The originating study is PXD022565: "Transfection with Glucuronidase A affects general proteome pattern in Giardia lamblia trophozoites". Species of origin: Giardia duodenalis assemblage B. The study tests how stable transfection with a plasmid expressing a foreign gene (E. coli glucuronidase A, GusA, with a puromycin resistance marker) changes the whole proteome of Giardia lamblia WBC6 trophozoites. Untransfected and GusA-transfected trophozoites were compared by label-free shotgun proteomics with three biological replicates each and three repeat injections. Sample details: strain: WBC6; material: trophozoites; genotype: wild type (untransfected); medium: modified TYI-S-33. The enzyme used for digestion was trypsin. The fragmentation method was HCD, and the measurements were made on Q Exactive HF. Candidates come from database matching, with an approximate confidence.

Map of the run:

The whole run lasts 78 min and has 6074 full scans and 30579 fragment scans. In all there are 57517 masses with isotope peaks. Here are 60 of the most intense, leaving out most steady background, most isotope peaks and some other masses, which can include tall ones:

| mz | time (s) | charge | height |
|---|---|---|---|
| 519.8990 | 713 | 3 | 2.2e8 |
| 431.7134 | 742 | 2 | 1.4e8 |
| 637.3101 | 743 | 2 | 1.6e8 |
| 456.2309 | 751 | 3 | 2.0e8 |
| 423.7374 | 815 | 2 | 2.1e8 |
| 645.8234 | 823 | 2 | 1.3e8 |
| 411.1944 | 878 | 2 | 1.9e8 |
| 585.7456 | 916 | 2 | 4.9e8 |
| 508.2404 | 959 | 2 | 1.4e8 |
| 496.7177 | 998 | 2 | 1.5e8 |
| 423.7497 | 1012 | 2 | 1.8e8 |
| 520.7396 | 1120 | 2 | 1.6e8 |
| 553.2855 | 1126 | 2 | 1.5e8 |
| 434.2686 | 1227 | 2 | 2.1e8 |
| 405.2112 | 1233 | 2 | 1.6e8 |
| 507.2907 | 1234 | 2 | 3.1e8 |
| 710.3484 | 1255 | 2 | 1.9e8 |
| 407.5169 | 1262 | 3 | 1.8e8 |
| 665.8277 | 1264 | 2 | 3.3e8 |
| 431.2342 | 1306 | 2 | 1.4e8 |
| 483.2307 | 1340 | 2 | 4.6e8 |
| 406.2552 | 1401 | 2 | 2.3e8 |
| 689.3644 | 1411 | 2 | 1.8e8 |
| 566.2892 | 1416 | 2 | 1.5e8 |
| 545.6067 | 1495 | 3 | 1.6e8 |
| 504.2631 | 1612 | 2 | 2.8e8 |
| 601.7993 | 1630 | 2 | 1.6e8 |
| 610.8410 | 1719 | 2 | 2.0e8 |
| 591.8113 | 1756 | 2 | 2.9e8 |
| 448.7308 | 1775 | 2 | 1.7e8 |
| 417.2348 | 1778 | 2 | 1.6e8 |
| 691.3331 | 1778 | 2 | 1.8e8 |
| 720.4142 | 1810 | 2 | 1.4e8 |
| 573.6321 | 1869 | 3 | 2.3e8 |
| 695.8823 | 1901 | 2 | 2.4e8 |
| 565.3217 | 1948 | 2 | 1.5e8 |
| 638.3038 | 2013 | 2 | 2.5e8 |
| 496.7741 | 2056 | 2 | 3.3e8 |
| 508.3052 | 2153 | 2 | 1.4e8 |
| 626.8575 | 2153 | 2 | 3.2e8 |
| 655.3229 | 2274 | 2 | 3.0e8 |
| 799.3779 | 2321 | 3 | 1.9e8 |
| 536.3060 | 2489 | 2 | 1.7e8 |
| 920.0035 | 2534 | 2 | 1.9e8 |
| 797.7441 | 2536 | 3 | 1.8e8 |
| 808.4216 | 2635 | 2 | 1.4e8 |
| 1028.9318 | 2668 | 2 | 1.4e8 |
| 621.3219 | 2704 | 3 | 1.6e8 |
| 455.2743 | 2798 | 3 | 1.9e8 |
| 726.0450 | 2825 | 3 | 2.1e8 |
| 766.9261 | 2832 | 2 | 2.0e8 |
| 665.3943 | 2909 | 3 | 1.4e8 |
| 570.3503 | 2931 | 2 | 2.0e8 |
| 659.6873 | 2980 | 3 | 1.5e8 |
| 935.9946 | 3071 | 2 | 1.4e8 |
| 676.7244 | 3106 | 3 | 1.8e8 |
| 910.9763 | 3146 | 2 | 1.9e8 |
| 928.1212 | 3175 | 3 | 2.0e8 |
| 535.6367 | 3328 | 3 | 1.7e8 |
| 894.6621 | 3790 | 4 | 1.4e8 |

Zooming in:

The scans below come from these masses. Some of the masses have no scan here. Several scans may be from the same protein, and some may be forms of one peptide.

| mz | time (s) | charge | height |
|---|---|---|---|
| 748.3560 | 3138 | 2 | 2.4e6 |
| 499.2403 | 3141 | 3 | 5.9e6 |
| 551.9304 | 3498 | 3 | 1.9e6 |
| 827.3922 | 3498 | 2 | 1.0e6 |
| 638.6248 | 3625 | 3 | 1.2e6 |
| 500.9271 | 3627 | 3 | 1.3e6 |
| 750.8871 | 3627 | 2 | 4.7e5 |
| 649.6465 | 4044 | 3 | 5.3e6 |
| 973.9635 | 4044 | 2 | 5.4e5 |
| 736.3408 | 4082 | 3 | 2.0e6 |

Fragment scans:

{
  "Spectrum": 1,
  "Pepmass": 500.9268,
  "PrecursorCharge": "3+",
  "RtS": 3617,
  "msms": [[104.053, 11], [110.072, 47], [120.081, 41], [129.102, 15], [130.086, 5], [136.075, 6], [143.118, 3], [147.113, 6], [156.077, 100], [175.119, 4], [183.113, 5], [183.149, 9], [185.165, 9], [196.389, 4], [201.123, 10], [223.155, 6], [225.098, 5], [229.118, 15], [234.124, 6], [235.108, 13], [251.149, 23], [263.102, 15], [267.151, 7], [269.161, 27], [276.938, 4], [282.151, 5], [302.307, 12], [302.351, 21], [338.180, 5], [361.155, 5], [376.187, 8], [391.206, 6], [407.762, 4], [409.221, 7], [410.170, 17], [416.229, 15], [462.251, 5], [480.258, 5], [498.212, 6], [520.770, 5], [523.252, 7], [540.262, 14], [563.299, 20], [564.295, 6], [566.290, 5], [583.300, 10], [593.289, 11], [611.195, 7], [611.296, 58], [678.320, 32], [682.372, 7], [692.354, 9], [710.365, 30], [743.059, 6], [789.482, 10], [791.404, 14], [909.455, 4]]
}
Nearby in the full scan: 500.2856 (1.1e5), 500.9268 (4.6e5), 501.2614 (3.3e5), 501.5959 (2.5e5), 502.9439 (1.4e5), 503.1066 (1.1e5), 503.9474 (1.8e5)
ID: LHSAMAVLDFFLH - secure, 99%
Ions assigned:
104.053: imm M
110.072: imm H
120.081: imm F
156.077: y1
201.123: LD-CO internal
223.155: a2
225.098: HS internal
229.118: LD internal
235.108: DF-CO internal
251.149: b2
263.102: DF internal
269.161: y2
282.151: y4++
338.180: b3
361.155: SAMA internal
376.187: LDF internal
391.206: b4-H2O
409.221: b4
410.170: DFF internal
416.229: y3
523.252: LDFF internal
540.262: b5
563.299: y4
583.300: a6
593.289: b6-H2O
611.296: b6
678.320: y5
682.372: a7
692.354: b7-H2O
710.365: b7
791.404: y6

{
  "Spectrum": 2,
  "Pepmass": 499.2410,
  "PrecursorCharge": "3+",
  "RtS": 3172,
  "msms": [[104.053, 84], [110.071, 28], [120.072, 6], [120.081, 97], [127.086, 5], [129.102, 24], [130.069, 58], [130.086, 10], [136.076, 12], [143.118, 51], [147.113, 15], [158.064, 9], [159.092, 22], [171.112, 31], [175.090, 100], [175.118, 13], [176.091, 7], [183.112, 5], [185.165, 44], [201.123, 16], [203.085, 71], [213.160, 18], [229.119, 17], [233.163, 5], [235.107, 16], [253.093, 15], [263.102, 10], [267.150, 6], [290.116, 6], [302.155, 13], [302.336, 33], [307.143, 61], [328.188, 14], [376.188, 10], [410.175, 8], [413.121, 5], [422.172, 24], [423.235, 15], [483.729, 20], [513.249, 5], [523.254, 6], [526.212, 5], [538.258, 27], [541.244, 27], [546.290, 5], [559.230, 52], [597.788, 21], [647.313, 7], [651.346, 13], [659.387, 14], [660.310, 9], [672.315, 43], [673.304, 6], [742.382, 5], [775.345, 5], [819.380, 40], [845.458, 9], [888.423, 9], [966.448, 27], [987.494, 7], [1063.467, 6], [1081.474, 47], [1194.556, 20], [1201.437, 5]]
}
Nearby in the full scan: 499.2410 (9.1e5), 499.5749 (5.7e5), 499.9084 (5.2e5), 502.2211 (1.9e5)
ID: MAVLDFFLHDC[+57.0215]K - secure, 99%
Ions assigned:
104.053: imm M
110.071: imm H
120.081: imm F
129.102: y1-H2O
130.086: y1-NH3
143.118: AV-CO internal
147.113: y1
171.112: AV internal
175.090: a2
185.165: VL-CO internal
201.123: LD-CO internal
203.085: b2
213.160: VL internal
229.119: LD internal
235.107: DF-CO internal
253.093: HD internal
263.102: DF internal
290.116: y2-NH3
302.155: b3
307.143: y2
328.188: VLD internal
376.188: LDF internal
413.121: HDC[+57.0215] internal
422.172: y3
483.729: y7++
513.249: FLHD internal
523.254: LDFF internal
526.212: LHDC[+57.0215] internal
541.244: y8++
559.230: y4
597.788: y9++
647.313: y10++
672.315: y5
819.380: y6
966.448: y7
1063.467: y8-H2O
1081.474: y8
1194.556: y9

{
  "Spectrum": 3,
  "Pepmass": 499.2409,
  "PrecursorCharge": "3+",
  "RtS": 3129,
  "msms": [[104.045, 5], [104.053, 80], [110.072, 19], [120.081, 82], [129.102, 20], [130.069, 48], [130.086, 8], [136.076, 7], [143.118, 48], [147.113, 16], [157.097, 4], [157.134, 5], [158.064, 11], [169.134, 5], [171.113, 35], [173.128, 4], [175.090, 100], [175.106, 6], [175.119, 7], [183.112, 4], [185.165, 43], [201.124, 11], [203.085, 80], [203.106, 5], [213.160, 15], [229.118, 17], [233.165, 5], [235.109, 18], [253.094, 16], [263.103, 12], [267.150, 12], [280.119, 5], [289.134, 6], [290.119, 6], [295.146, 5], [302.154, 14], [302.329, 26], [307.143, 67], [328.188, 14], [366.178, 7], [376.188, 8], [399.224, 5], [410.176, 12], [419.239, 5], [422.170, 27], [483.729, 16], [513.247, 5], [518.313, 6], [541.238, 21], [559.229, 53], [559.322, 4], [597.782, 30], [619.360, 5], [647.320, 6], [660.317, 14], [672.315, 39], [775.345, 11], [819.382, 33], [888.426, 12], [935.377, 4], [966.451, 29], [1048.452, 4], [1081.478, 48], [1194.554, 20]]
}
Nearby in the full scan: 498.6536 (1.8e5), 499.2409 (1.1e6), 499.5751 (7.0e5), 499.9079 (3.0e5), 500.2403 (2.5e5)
The same precursor as scan 2. The peaks in common include that scan's y6, y7, y7++, y8, y8++, y9, y9++ and y10++.
ID: MAVLDFFLHDC[+57.0215]K - secure, 99%
Ions assigned:
104.053: imm M
110.072: imm H
120.081: imm F
129.102: y1-H2O
130.086: y1-NH3
143.118: AV-CO internal
147.113: y1
171.113: AV internal
175.090: a2
185.165: VL-CO internal
201.124: LD-CO internal
203.085: b2
213.160: VL internal
229.118: LD internal
235.109: DF-CO internal
253.094: HD internal
263.103: DF internal
267.150: FF-CO internal
280.119: y4++
289.134: y2-H2O
290.119: y2-NH3
295.146: FF internal
302.154: b3
307.143: y2
328.188: VLD internal
366.178: LHD internal
376.188: LDF internal
399.224: AVLD internal
422.170: y3
483.729: y7++
513.247: FLHD internal
541.238: y8++
559.229: y4
597.782: y9++
647.320: y10++
672.315: y5
819.382: y6
966.451: y7
1081.478: y8
1194.554: y9

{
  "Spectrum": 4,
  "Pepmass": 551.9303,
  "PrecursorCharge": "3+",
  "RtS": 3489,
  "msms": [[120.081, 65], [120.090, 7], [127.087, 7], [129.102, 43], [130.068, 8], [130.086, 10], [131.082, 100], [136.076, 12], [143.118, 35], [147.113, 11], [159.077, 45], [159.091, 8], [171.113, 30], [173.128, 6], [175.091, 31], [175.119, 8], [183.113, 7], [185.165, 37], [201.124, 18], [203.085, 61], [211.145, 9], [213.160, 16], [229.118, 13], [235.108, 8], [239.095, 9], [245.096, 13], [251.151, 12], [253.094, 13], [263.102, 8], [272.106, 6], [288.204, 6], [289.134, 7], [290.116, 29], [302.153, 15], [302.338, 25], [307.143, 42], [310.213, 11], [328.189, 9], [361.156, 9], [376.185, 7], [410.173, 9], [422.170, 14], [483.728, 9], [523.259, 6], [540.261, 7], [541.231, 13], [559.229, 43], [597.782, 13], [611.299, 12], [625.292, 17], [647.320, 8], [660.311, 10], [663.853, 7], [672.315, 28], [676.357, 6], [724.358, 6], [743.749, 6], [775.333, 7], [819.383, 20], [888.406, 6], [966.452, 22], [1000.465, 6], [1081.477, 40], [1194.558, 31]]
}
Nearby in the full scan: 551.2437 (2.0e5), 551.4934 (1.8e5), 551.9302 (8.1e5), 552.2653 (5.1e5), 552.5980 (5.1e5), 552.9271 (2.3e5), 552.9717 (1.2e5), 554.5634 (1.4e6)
Against scan 2, the neutral mass is about 158.07 Da heavier. Shared peaks include that scan's y5, y6, y7, y7++, y8, y9, y9++ and y10++. Shifted by that mass: that scan's b2 to 361.156 (b4 here).
ID: SAMAVLDFFLHDC[+57.0215]K - secure, 99%
Ions assigned:
120.081: imm F
129.102: y1-H2O
130.086: y1-NH3
131.082: a2
143.118: AV-CO internal
147.113: y1
159.077: b2
171.113: AV internal
175.091: AM-CO internal
185.165: VL-CO internal
201.124: LD-CO internal
203.085: AM internal
213.160: VL internal
229.118: LD internal
235.108: DF-CO internal
251.151: LH internal
253.094: HD internal
263.102: DF internal
272.106: b3-H2O
289.134: y2-H2O
290.116: b3
302.153: MAV internal
307.143: y2
328.189: VLD internal
361.156: b4
376.185: LDF internal
410.173: DFF internal
422.170: y3
483.728: y7++
523.259: LDFF internal
559.229: y4
597.782: y9++
647.320: y10++
672.315: y5
819.383: y6
966.452: y7
1081.477: y8
1194.558: y9

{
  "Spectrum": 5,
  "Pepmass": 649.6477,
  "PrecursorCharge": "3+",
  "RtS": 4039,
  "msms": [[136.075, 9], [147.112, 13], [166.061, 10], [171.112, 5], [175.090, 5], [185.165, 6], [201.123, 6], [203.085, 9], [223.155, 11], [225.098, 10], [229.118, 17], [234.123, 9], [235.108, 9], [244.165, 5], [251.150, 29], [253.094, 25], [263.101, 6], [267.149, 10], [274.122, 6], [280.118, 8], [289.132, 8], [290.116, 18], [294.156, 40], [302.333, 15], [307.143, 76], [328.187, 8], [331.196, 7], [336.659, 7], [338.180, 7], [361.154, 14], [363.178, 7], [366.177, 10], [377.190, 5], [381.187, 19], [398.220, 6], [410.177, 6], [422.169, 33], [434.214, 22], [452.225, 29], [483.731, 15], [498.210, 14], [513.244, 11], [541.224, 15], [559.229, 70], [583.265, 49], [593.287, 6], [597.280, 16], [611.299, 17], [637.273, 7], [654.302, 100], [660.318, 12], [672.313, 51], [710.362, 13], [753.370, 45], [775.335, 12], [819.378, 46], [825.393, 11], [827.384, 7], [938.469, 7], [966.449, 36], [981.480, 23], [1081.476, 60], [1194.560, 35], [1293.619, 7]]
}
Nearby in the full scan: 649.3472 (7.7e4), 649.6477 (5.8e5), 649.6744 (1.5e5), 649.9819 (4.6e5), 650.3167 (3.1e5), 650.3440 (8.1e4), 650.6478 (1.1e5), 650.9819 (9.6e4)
Compared with scan 4, this peptide measures about 293.15 Da heavier. Recurring here: scan 4's y3, y4, y5, y6, y7, y7++, y8 and y9. Moved by the same mass: scan 4's b2 to 452.225 (b4 here), b3 to 583.265 (b5 here), b4 to 654.302 (b6 here).
ID: [+43.0058]-LHSAMAVLDFFLHDC[+57.0215]K - probable, 85%
Ions assigned:
147.112: y1
171.112: AV internal
175.090: AM-CO internal
201.123: LD-CO internal
203.085: AM internal
223.155: LH-CO internal
225.098: HS internal
229.118: LD internal
235.108: DF-CO internal
251.150: LH internal
253.094: HD internal
263.101: DF internal
274.122: AMA internal
280.118: y4++
289.132: y2-H2O
290.116: y2-NH3
294.156: b2
307.143: y2
328.187: VLD internal
336.659: y5++
361.154: SAMA internal
363.178: b3-H2O
366.177: LHD internal
377.190: b7++
381.187: b3
398.220: FLH internal
422.169: y3
434.214: b4-H2O
452.225: b4
483.731: y7++
513.244: FLHD internal
541.224: y4-H2O
559.229: y4
583.265: b5
654.302: b6
672.313: y5
753.370: b7
819.378: y6
827.384: y14++
966.449: y7
981.480: b9
1081.476: y8
1194.560: y9
1293.619: y10

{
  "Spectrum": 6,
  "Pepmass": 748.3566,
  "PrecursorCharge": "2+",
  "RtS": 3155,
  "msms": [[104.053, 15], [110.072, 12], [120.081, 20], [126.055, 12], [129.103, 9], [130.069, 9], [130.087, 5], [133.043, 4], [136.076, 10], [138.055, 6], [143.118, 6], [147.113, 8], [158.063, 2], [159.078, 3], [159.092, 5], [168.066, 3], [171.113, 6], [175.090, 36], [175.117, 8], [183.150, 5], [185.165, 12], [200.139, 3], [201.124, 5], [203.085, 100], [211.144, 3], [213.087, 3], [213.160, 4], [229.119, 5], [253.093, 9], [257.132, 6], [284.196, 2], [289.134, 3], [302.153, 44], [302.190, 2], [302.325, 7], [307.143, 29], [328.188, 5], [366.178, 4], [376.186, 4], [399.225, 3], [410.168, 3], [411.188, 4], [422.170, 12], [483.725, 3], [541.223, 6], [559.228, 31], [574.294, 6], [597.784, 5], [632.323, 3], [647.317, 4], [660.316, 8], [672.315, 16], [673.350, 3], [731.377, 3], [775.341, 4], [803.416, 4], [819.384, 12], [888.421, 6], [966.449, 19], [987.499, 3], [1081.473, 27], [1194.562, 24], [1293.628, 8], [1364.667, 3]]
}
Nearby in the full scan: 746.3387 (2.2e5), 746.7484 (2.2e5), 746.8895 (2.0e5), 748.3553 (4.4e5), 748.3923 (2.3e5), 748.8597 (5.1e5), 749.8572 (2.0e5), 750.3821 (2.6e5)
The same neutral mass as scan 3, in a different charge state and at about the same time. The peaks in common include that scan's y5, y6, y7, y7++, y8, y9, y9++ and y10++.
ID: MAVLDFFLHDC[+57.0215]K - secure, 99%
Ions assigned:
104.053: imm M
110.072: imm H
120.081: imm F
129.103: y1-H2O
130.087: y1-NH3
133.043: imm C(cam)
143.118: AV-CO internal
147.113: y1
171.113: AV internal
175.090: a2
185.165: VL-CO internal
201.124: LD-CO internal
203.085: b2
213.160: VL internal
229.119: LD internal
253.093: HD internal
284.196: AVL internal
289.134: y2-H2O
302.153: b3
307.143: y2
328.188: VLD internal
366.178: LHD internal
376.186: LDF internal
399.225: AVLD internal
410.168: DFF internal
422.170: y3
483.725: y7++
541.223: y4-H2O
559.228: y4
597.784: y9++
647.317: y10++
672.315: y5
819.384: y6
966.449: y7
1081.473: y8
1194.562: y9
1293.628: y10
1364.667: y11

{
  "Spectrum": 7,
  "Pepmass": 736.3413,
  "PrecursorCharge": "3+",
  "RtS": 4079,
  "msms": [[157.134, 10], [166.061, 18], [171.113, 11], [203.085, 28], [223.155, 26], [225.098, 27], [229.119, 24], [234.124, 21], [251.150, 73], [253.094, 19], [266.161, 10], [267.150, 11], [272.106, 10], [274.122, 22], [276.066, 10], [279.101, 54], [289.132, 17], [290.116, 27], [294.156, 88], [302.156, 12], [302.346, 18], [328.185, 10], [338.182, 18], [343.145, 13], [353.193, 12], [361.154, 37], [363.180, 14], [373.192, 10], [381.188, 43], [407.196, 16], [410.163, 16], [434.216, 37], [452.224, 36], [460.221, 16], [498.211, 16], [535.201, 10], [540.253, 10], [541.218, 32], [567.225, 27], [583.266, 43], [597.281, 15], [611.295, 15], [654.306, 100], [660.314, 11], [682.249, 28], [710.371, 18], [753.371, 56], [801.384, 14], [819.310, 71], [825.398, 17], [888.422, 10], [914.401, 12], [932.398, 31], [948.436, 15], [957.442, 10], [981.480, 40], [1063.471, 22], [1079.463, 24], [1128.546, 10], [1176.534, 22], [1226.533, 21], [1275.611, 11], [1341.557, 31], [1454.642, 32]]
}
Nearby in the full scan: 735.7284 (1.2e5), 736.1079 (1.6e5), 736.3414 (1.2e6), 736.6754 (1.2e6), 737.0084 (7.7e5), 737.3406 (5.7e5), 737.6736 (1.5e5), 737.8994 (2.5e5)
Against scan 5, this peptide measures about 260.08 Da heavier. Recurring here: that scan's b2, b3, b4, b5, b6, b7 and b9. Moved by the same mass, divided by the ion's charge: that scan's y1 to 407.196 (y3 here), y2 to 567.225 (y4 here), y3 to 682.249 (y5 here), y4 to 819.310 (y6 here), y4++ to 410.163 (y6++ here).
ID: [+43.0058]-LHSAMAVLDFFLHDC[+57.0215]KME - probable, 90%
Ions assigned:
171.113: AV internal
203.085: AM internal
223.155: LH-CO internal
225.098: HS internal
229.119: LD internal
251.150: LH internal
253.094: HD internal
266.161: a2
272.106: SAM-H2O internal
274.122: AMA internal
276.066: DC[+57.0215] internal
279.101: y2
289.132: C[+57.0215]K internal
290.116: SAM internal
294.156: b2
302.156: MAV internal
328.185: VLD internal
353.193: a3
361.154: SAMA internal
363.180: b3-H2O
373.192: AMAV internal
381.188: b3
407.196: y3
410.163: y6++
434.216: b4-H2O
452.224: b4
535.201: DC[+57.0215]KM internal
541.218: HDC[+57.0215]K internal
567.225: y4
583.266: b5
654.306: b6
682.249: y5
753.371: b7
819.310: y6
932.398: y7
981.480: b9
1079.463: y8
1128.546: b10
1226.533: y9
1275.611: b11
1341.557: y10
1454.642: y11

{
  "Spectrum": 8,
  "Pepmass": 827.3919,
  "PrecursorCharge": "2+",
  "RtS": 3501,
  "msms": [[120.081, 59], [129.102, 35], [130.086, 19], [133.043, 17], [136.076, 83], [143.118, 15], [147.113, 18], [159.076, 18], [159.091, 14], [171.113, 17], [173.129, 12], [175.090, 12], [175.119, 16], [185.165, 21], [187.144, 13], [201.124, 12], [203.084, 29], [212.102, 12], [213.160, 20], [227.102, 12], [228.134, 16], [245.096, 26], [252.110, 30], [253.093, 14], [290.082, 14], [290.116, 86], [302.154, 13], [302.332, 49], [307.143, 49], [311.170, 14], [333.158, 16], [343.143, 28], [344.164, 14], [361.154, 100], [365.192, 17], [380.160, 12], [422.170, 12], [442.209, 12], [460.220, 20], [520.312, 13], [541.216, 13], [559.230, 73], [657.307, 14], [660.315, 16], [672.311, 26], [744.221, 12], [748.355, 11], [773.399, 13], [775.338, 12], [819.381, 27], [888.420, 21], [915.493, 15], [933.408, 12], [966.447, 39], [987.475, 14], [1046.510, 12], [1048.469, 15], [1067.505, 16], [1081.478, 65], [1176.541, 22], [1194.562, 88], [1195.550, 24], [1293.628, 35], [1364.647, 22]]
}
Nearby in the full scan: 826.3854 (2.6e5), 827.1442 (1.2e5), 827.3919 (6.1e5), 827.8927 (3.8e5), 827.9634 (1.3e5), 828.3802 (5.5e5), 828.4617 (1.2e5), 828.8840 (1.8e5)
The same neutral mass as scan 4, at another charge and at about the same time. Shared peaks include that scan's y2, y3, y4, y5, y6, y7, y8 and y9.
ID: SAMAVLDFFLHDC[+57.0215]K - secure, 99%
Ions assigned:
120.081: imm F
129.102: y1-H2O
130.086: y1-NH3
133.043: imm C(cam)
143.118: AV-CO internal
147.113: y1
159.076: b2
171.113: AV internal
175.090: AM-CO internal
185.165: VL-CO internal
203.084: AM internal
213.160: VL internal
253.093: HD internal
290.116: b3
302.154: MAV internal
307.143: y2
333.158: a4
343.143: b4-H2O
361.154: b4
422.170: y3
442.209: b5-H2O
460.220: b5
541.216: y4-H2O
559.230: y4
672.311: y5
748.355: y12++
819.381: y6
966.447: y7
1081.478: y8
1176.541: y9-H2O
1194.562: y9
1293.628: y10

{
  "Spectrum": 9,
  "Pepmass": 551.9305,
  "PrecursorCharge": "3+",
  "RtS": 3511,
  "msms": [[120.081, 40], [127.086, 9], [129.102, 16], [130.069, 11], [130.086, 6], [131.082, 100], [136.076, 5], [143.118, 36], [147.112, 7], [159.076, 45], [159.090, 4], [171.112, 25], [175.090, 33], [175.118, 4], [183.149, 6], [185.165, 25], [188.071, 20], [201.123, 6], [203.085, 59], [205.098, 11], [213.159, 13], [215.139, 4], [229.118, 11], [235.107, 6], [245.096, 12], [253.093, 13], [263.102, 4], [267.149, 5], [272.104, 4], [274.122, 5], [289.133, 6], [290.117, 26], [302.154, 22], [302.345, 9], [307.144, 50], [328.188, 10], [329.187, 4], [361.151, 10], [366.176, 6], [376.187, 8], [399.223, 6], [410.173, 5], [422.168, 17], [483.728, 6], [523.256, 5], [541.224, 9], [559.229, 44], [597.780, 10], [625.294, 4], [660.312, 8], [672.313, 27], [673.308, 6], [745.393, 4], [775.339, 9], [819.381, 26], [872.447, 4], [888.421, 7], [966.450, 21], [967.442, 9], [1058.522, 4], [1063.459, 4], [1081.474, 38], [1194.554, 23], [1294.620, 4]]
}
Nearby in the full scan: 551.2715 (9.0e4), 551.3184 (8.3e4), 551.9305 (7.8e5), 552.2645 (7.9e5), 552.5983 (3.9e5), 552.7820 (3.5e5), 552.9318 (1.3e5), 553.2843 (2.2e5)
The same neutral mass as scan 8, in a different charge state and at about the same time. Shared peaks include that scan's y2, y3, y4, y5, y6, y7, y8 and y9.
ID: SAMAVLDFFLHDC[+57.0215]K - secure, 99%
Ions assigned:
120.081: imm F
129.102: y1-H2O
130.086: y1-NH3
131.082: a2
143.118: AV-CO internal
147.112: y1
159.076: b2
171.112: AV internal
175.090: AM-CO internal
185.165: VL-CO internal
201.123: LD-CO internal
203.085: AM internal
213.159: VL internal
229.118: LD internal
235.107: DF-CO internal
253.093: HD internal
263.102: DF internal
272.104: b3-H2O
274.122: AMA internal
289.133: y2-H2O
290.117: b3
302.154: MAV internal
307.144: y2
328.188: VLD internal
361.151: b4
366.176: LHD internal
376.187: LDF internal
399.223: AVLD internal
410.173: DFF internal
422.168: y3
483.728: y7++
523.256: LDFF internal
541.224: y4-H2O
559.229: y4
597.780: y9++
672.313: y5
819.381: y6
966.450: y7
1063.459: y8-H2O
1081.474: y8
1194.554: y9

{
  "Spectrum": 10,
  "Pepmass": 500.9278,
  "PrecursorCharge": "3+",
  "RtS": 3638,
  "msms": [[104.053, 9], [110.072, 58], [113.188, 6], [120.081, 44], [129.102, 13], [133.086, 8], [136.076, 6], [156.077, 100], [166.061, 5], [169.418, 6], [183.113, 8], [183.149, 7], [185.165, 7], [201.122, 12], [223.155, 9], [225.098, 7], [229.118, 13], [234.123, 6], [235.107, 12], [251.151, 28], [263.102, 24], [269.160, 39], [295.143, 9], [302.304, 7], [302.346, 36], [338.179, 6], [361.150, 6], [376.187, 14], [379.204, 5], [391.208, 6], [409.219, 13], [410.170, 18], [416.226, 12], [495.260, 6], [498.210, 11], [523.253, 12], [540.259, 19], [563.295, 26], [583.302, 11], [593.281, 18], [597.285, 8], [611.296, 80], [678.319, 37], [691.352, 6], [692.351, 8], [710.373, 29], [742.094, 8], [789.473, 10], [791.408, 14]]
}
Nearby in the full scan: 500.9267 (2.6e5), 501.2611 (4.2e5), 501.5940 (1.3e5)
Same precursor as scan 1 and at about the same time. The peaks in common include scan 1's b6, b7, y1, y2, y3, y4, y5 and y6.
ID: LHSAMAVLDFFLH - secure, 99%
Ions assigned:
104.053: imm M
110.072: imm H
120.081: imm F
156.077: y1
201.122: LD-CO internal
223.155: a2
225.098: HS internal
229.118: LD internal
235.107: DF-CO internal
251.151: b2
263.102: DF internal
269.160: y2
295.143: FF internal
338.179: b3
376.187: LDF internal
391.208: b4-H2O
409.219: b4
410.170: DFF internal
416.226: y3
523.253: LDFF internal
540.259: b5
563.295: y4
583.302: a6
593.281: b6-H2O
611.296: b6
678.319: y5
692.351: b7-H2O
710.373: b7
791.408: y6

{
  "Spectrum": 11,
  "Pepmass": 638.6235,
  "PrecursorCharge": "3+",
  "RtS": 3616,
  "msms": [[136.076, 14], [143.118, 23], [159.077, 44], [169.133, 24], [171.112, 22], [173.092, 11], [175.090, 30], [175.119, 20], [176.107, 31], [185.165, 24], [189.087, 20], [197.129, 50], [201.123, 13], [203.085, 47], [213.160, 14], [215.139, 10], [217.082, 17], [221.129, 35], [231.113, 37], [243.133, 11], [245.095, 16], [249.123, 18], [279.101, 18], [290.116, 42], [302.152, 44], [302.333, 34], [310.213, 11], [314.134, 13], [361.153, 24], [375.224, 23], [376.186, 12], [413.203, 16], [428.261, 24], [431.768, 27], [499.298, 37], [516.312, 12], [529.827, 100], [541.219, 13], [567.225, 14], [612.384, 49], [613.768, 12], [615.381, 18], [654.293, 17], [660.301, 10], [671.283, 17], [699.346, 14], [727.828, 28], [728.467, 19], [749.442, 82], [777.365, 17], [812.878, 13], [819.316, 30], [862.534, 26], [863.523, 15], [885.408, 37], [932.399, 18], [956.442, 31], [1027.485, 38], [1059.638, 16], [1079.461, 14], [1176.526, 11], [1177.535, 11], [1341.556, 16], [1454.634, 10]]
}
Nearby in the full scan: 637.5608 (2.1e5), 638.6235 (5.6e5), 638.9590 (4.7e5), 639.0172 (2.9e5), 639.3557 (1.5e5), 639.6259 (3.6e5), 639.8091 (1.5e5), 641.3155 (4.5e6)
Compared with scan 9, the neutral mass is about 260.08 Da heavier. The peaks in common include scan 9's b2, b3 and b4. Shifted by that mass, divided by the ion's charge: that scan's y2 to 567.225 (y4 here), y4 to 819.316 (y6 here), y5 to 932.399 (y7 here), y6 to 1079.461 (y8 here), y7++ to 613.768 (y9++ here).
ID: SAMAVLDFFLHDC[+57.0215]KME - secure, 99%
Ions assigned:
159.077: b2
279.101: y2
290.116: b3
302.152: MAV internal
361.153: b4
376.186: LDF internal
541.219: HDC[+57.0215]K internal
567.225: y4
613.768: y9++
671.283: y10++
727.828: y11++
777.365: y12++
812.878: y13++
819.316: y6
932.399: y7
1079.461: y8
1341.556: y10
1454.634: y11

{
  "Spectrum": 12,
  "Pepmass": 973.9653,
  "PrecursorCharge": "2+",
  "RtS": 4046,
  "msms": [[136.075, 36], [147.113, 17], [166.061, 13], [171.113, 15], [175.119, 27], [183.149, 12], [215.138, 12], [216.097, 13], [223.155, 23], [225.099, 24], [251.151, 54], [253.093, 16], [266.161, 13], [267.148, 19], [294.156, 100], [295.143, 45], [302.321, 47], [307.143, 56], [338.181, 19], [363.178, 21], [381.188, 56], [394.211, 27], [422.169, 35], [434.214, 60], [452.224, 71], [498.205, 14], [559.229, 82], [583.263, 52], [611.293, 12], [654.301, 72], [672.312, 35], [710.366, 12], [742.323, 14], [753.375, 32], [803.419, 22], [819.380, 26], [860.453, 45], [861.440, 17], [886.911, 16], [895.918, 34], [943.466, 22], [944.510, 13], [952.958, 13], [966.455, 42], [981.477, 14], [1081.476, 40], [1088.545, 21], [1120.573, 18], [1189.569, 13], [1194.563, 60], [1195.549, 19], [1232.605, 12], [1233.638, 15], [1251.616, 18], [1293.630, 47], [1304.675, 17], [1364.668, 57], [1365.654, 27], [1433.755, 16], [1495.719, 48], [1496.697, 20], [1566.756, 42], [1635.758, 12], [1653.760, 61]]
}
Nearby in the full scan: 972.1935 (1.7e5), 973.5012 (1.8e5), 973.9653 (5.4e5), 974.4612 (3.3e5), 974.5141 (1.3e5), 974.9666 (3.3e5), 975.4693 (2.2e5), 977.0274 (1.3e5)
Same neutral mass as scan 5, in a different charge state and at about the same time. Shared peaks include scan 5's y3, y4, y5, y6, y7, y8, y9 and y10.
ID: [+43.0058]-LHSAMAVLDFFLHDC[+57.0215]K - probable, 90%
Ions assigned:
147.113: y1
171.113: AV internal
223.155: LH-CO internal
225.099: HS internal
251.151: LH internal
253.093: HD internal
266.161: a2
267.148: FF-CO internal
294.156: b2
295.143: FF internal
307.143: y2
363.178: b3-H2O
381.188: b3
422.169: y3
434.214: b4-H2O
452.224: b4
559.229: y4
583.263: b5
654.301: b6
672.312: y5
753.375: b7
819.380: y6
886.911: y15-H2O++
895.918: y15++
966.455: y7
981.477: b9
1081.476: y8
1194.563: y9
1293.630: y10
1364.668: y11
1495.719: y12
1566.756: y13
1635.758: y14-H2O
1653.760: y14

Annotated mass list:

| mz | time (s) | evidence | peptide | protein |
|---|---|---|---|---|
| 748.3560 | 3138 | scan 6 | MAVLDFFLHDC[+57.0215]K | ornithine carbamoyltransferase (A0A132NMX2) |
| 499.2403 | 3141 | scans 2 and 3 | MAVLDFFLHDC[+57.0215]K | ornithine carbamoyltransferase (A0A132NMX2) |
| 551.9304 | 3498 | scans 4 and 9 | SAMAVLDFFLHDC[+57.0215]K | ornithine carbamoyltransferase (A0A132NMX2) |
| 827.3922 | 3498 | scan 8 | SAMAVLDFFLHDC[+57.0215]K | ornithine carbamoyltransferase (A0A132NMX2) |
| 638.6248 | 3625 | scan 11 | SAMAVLDFFLHDC[+57.0215]KME | ornithine carbamoyltransferase (A0A132NMX2) |
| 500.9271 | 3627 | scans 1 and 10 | LHSAMAVLDFFLH | ornithine carbamoyltransferase (A0A132NMX2) |
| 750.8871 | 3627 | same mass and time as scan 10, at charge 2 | LHSAMAVLDFFLH | ornithine carbamoyltransferase (A0A132NMX2) |
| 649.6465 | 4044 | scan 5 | [+43.0058]-LHSAMAVLDFFLHDC[+57.0215]K | ornithine carbamoyltransferase (A0A132NMX2) |
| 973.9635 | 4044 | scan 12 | [+43.0058]-LHSAMAVLDFFLHDC[+57.0215]K | ornithine carbamoyltransferase (A0A132NMX2) |
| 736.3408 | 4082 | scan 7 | [+43.0058]-LHSAMAVLDFFLHDC[+57.0215]KME | ornithine carbamoyltransferase (A0A132NMX2) |

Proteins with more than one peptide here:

- Scans 1, 2, 3, 4, 5, 6, 7, 8, 9, 10, 11 and 12: 6 peptides of ornithine carbamoyltransferase (QR46_4600, A0A132NMX2). These scans cover residues 328-345 of its 345 residues.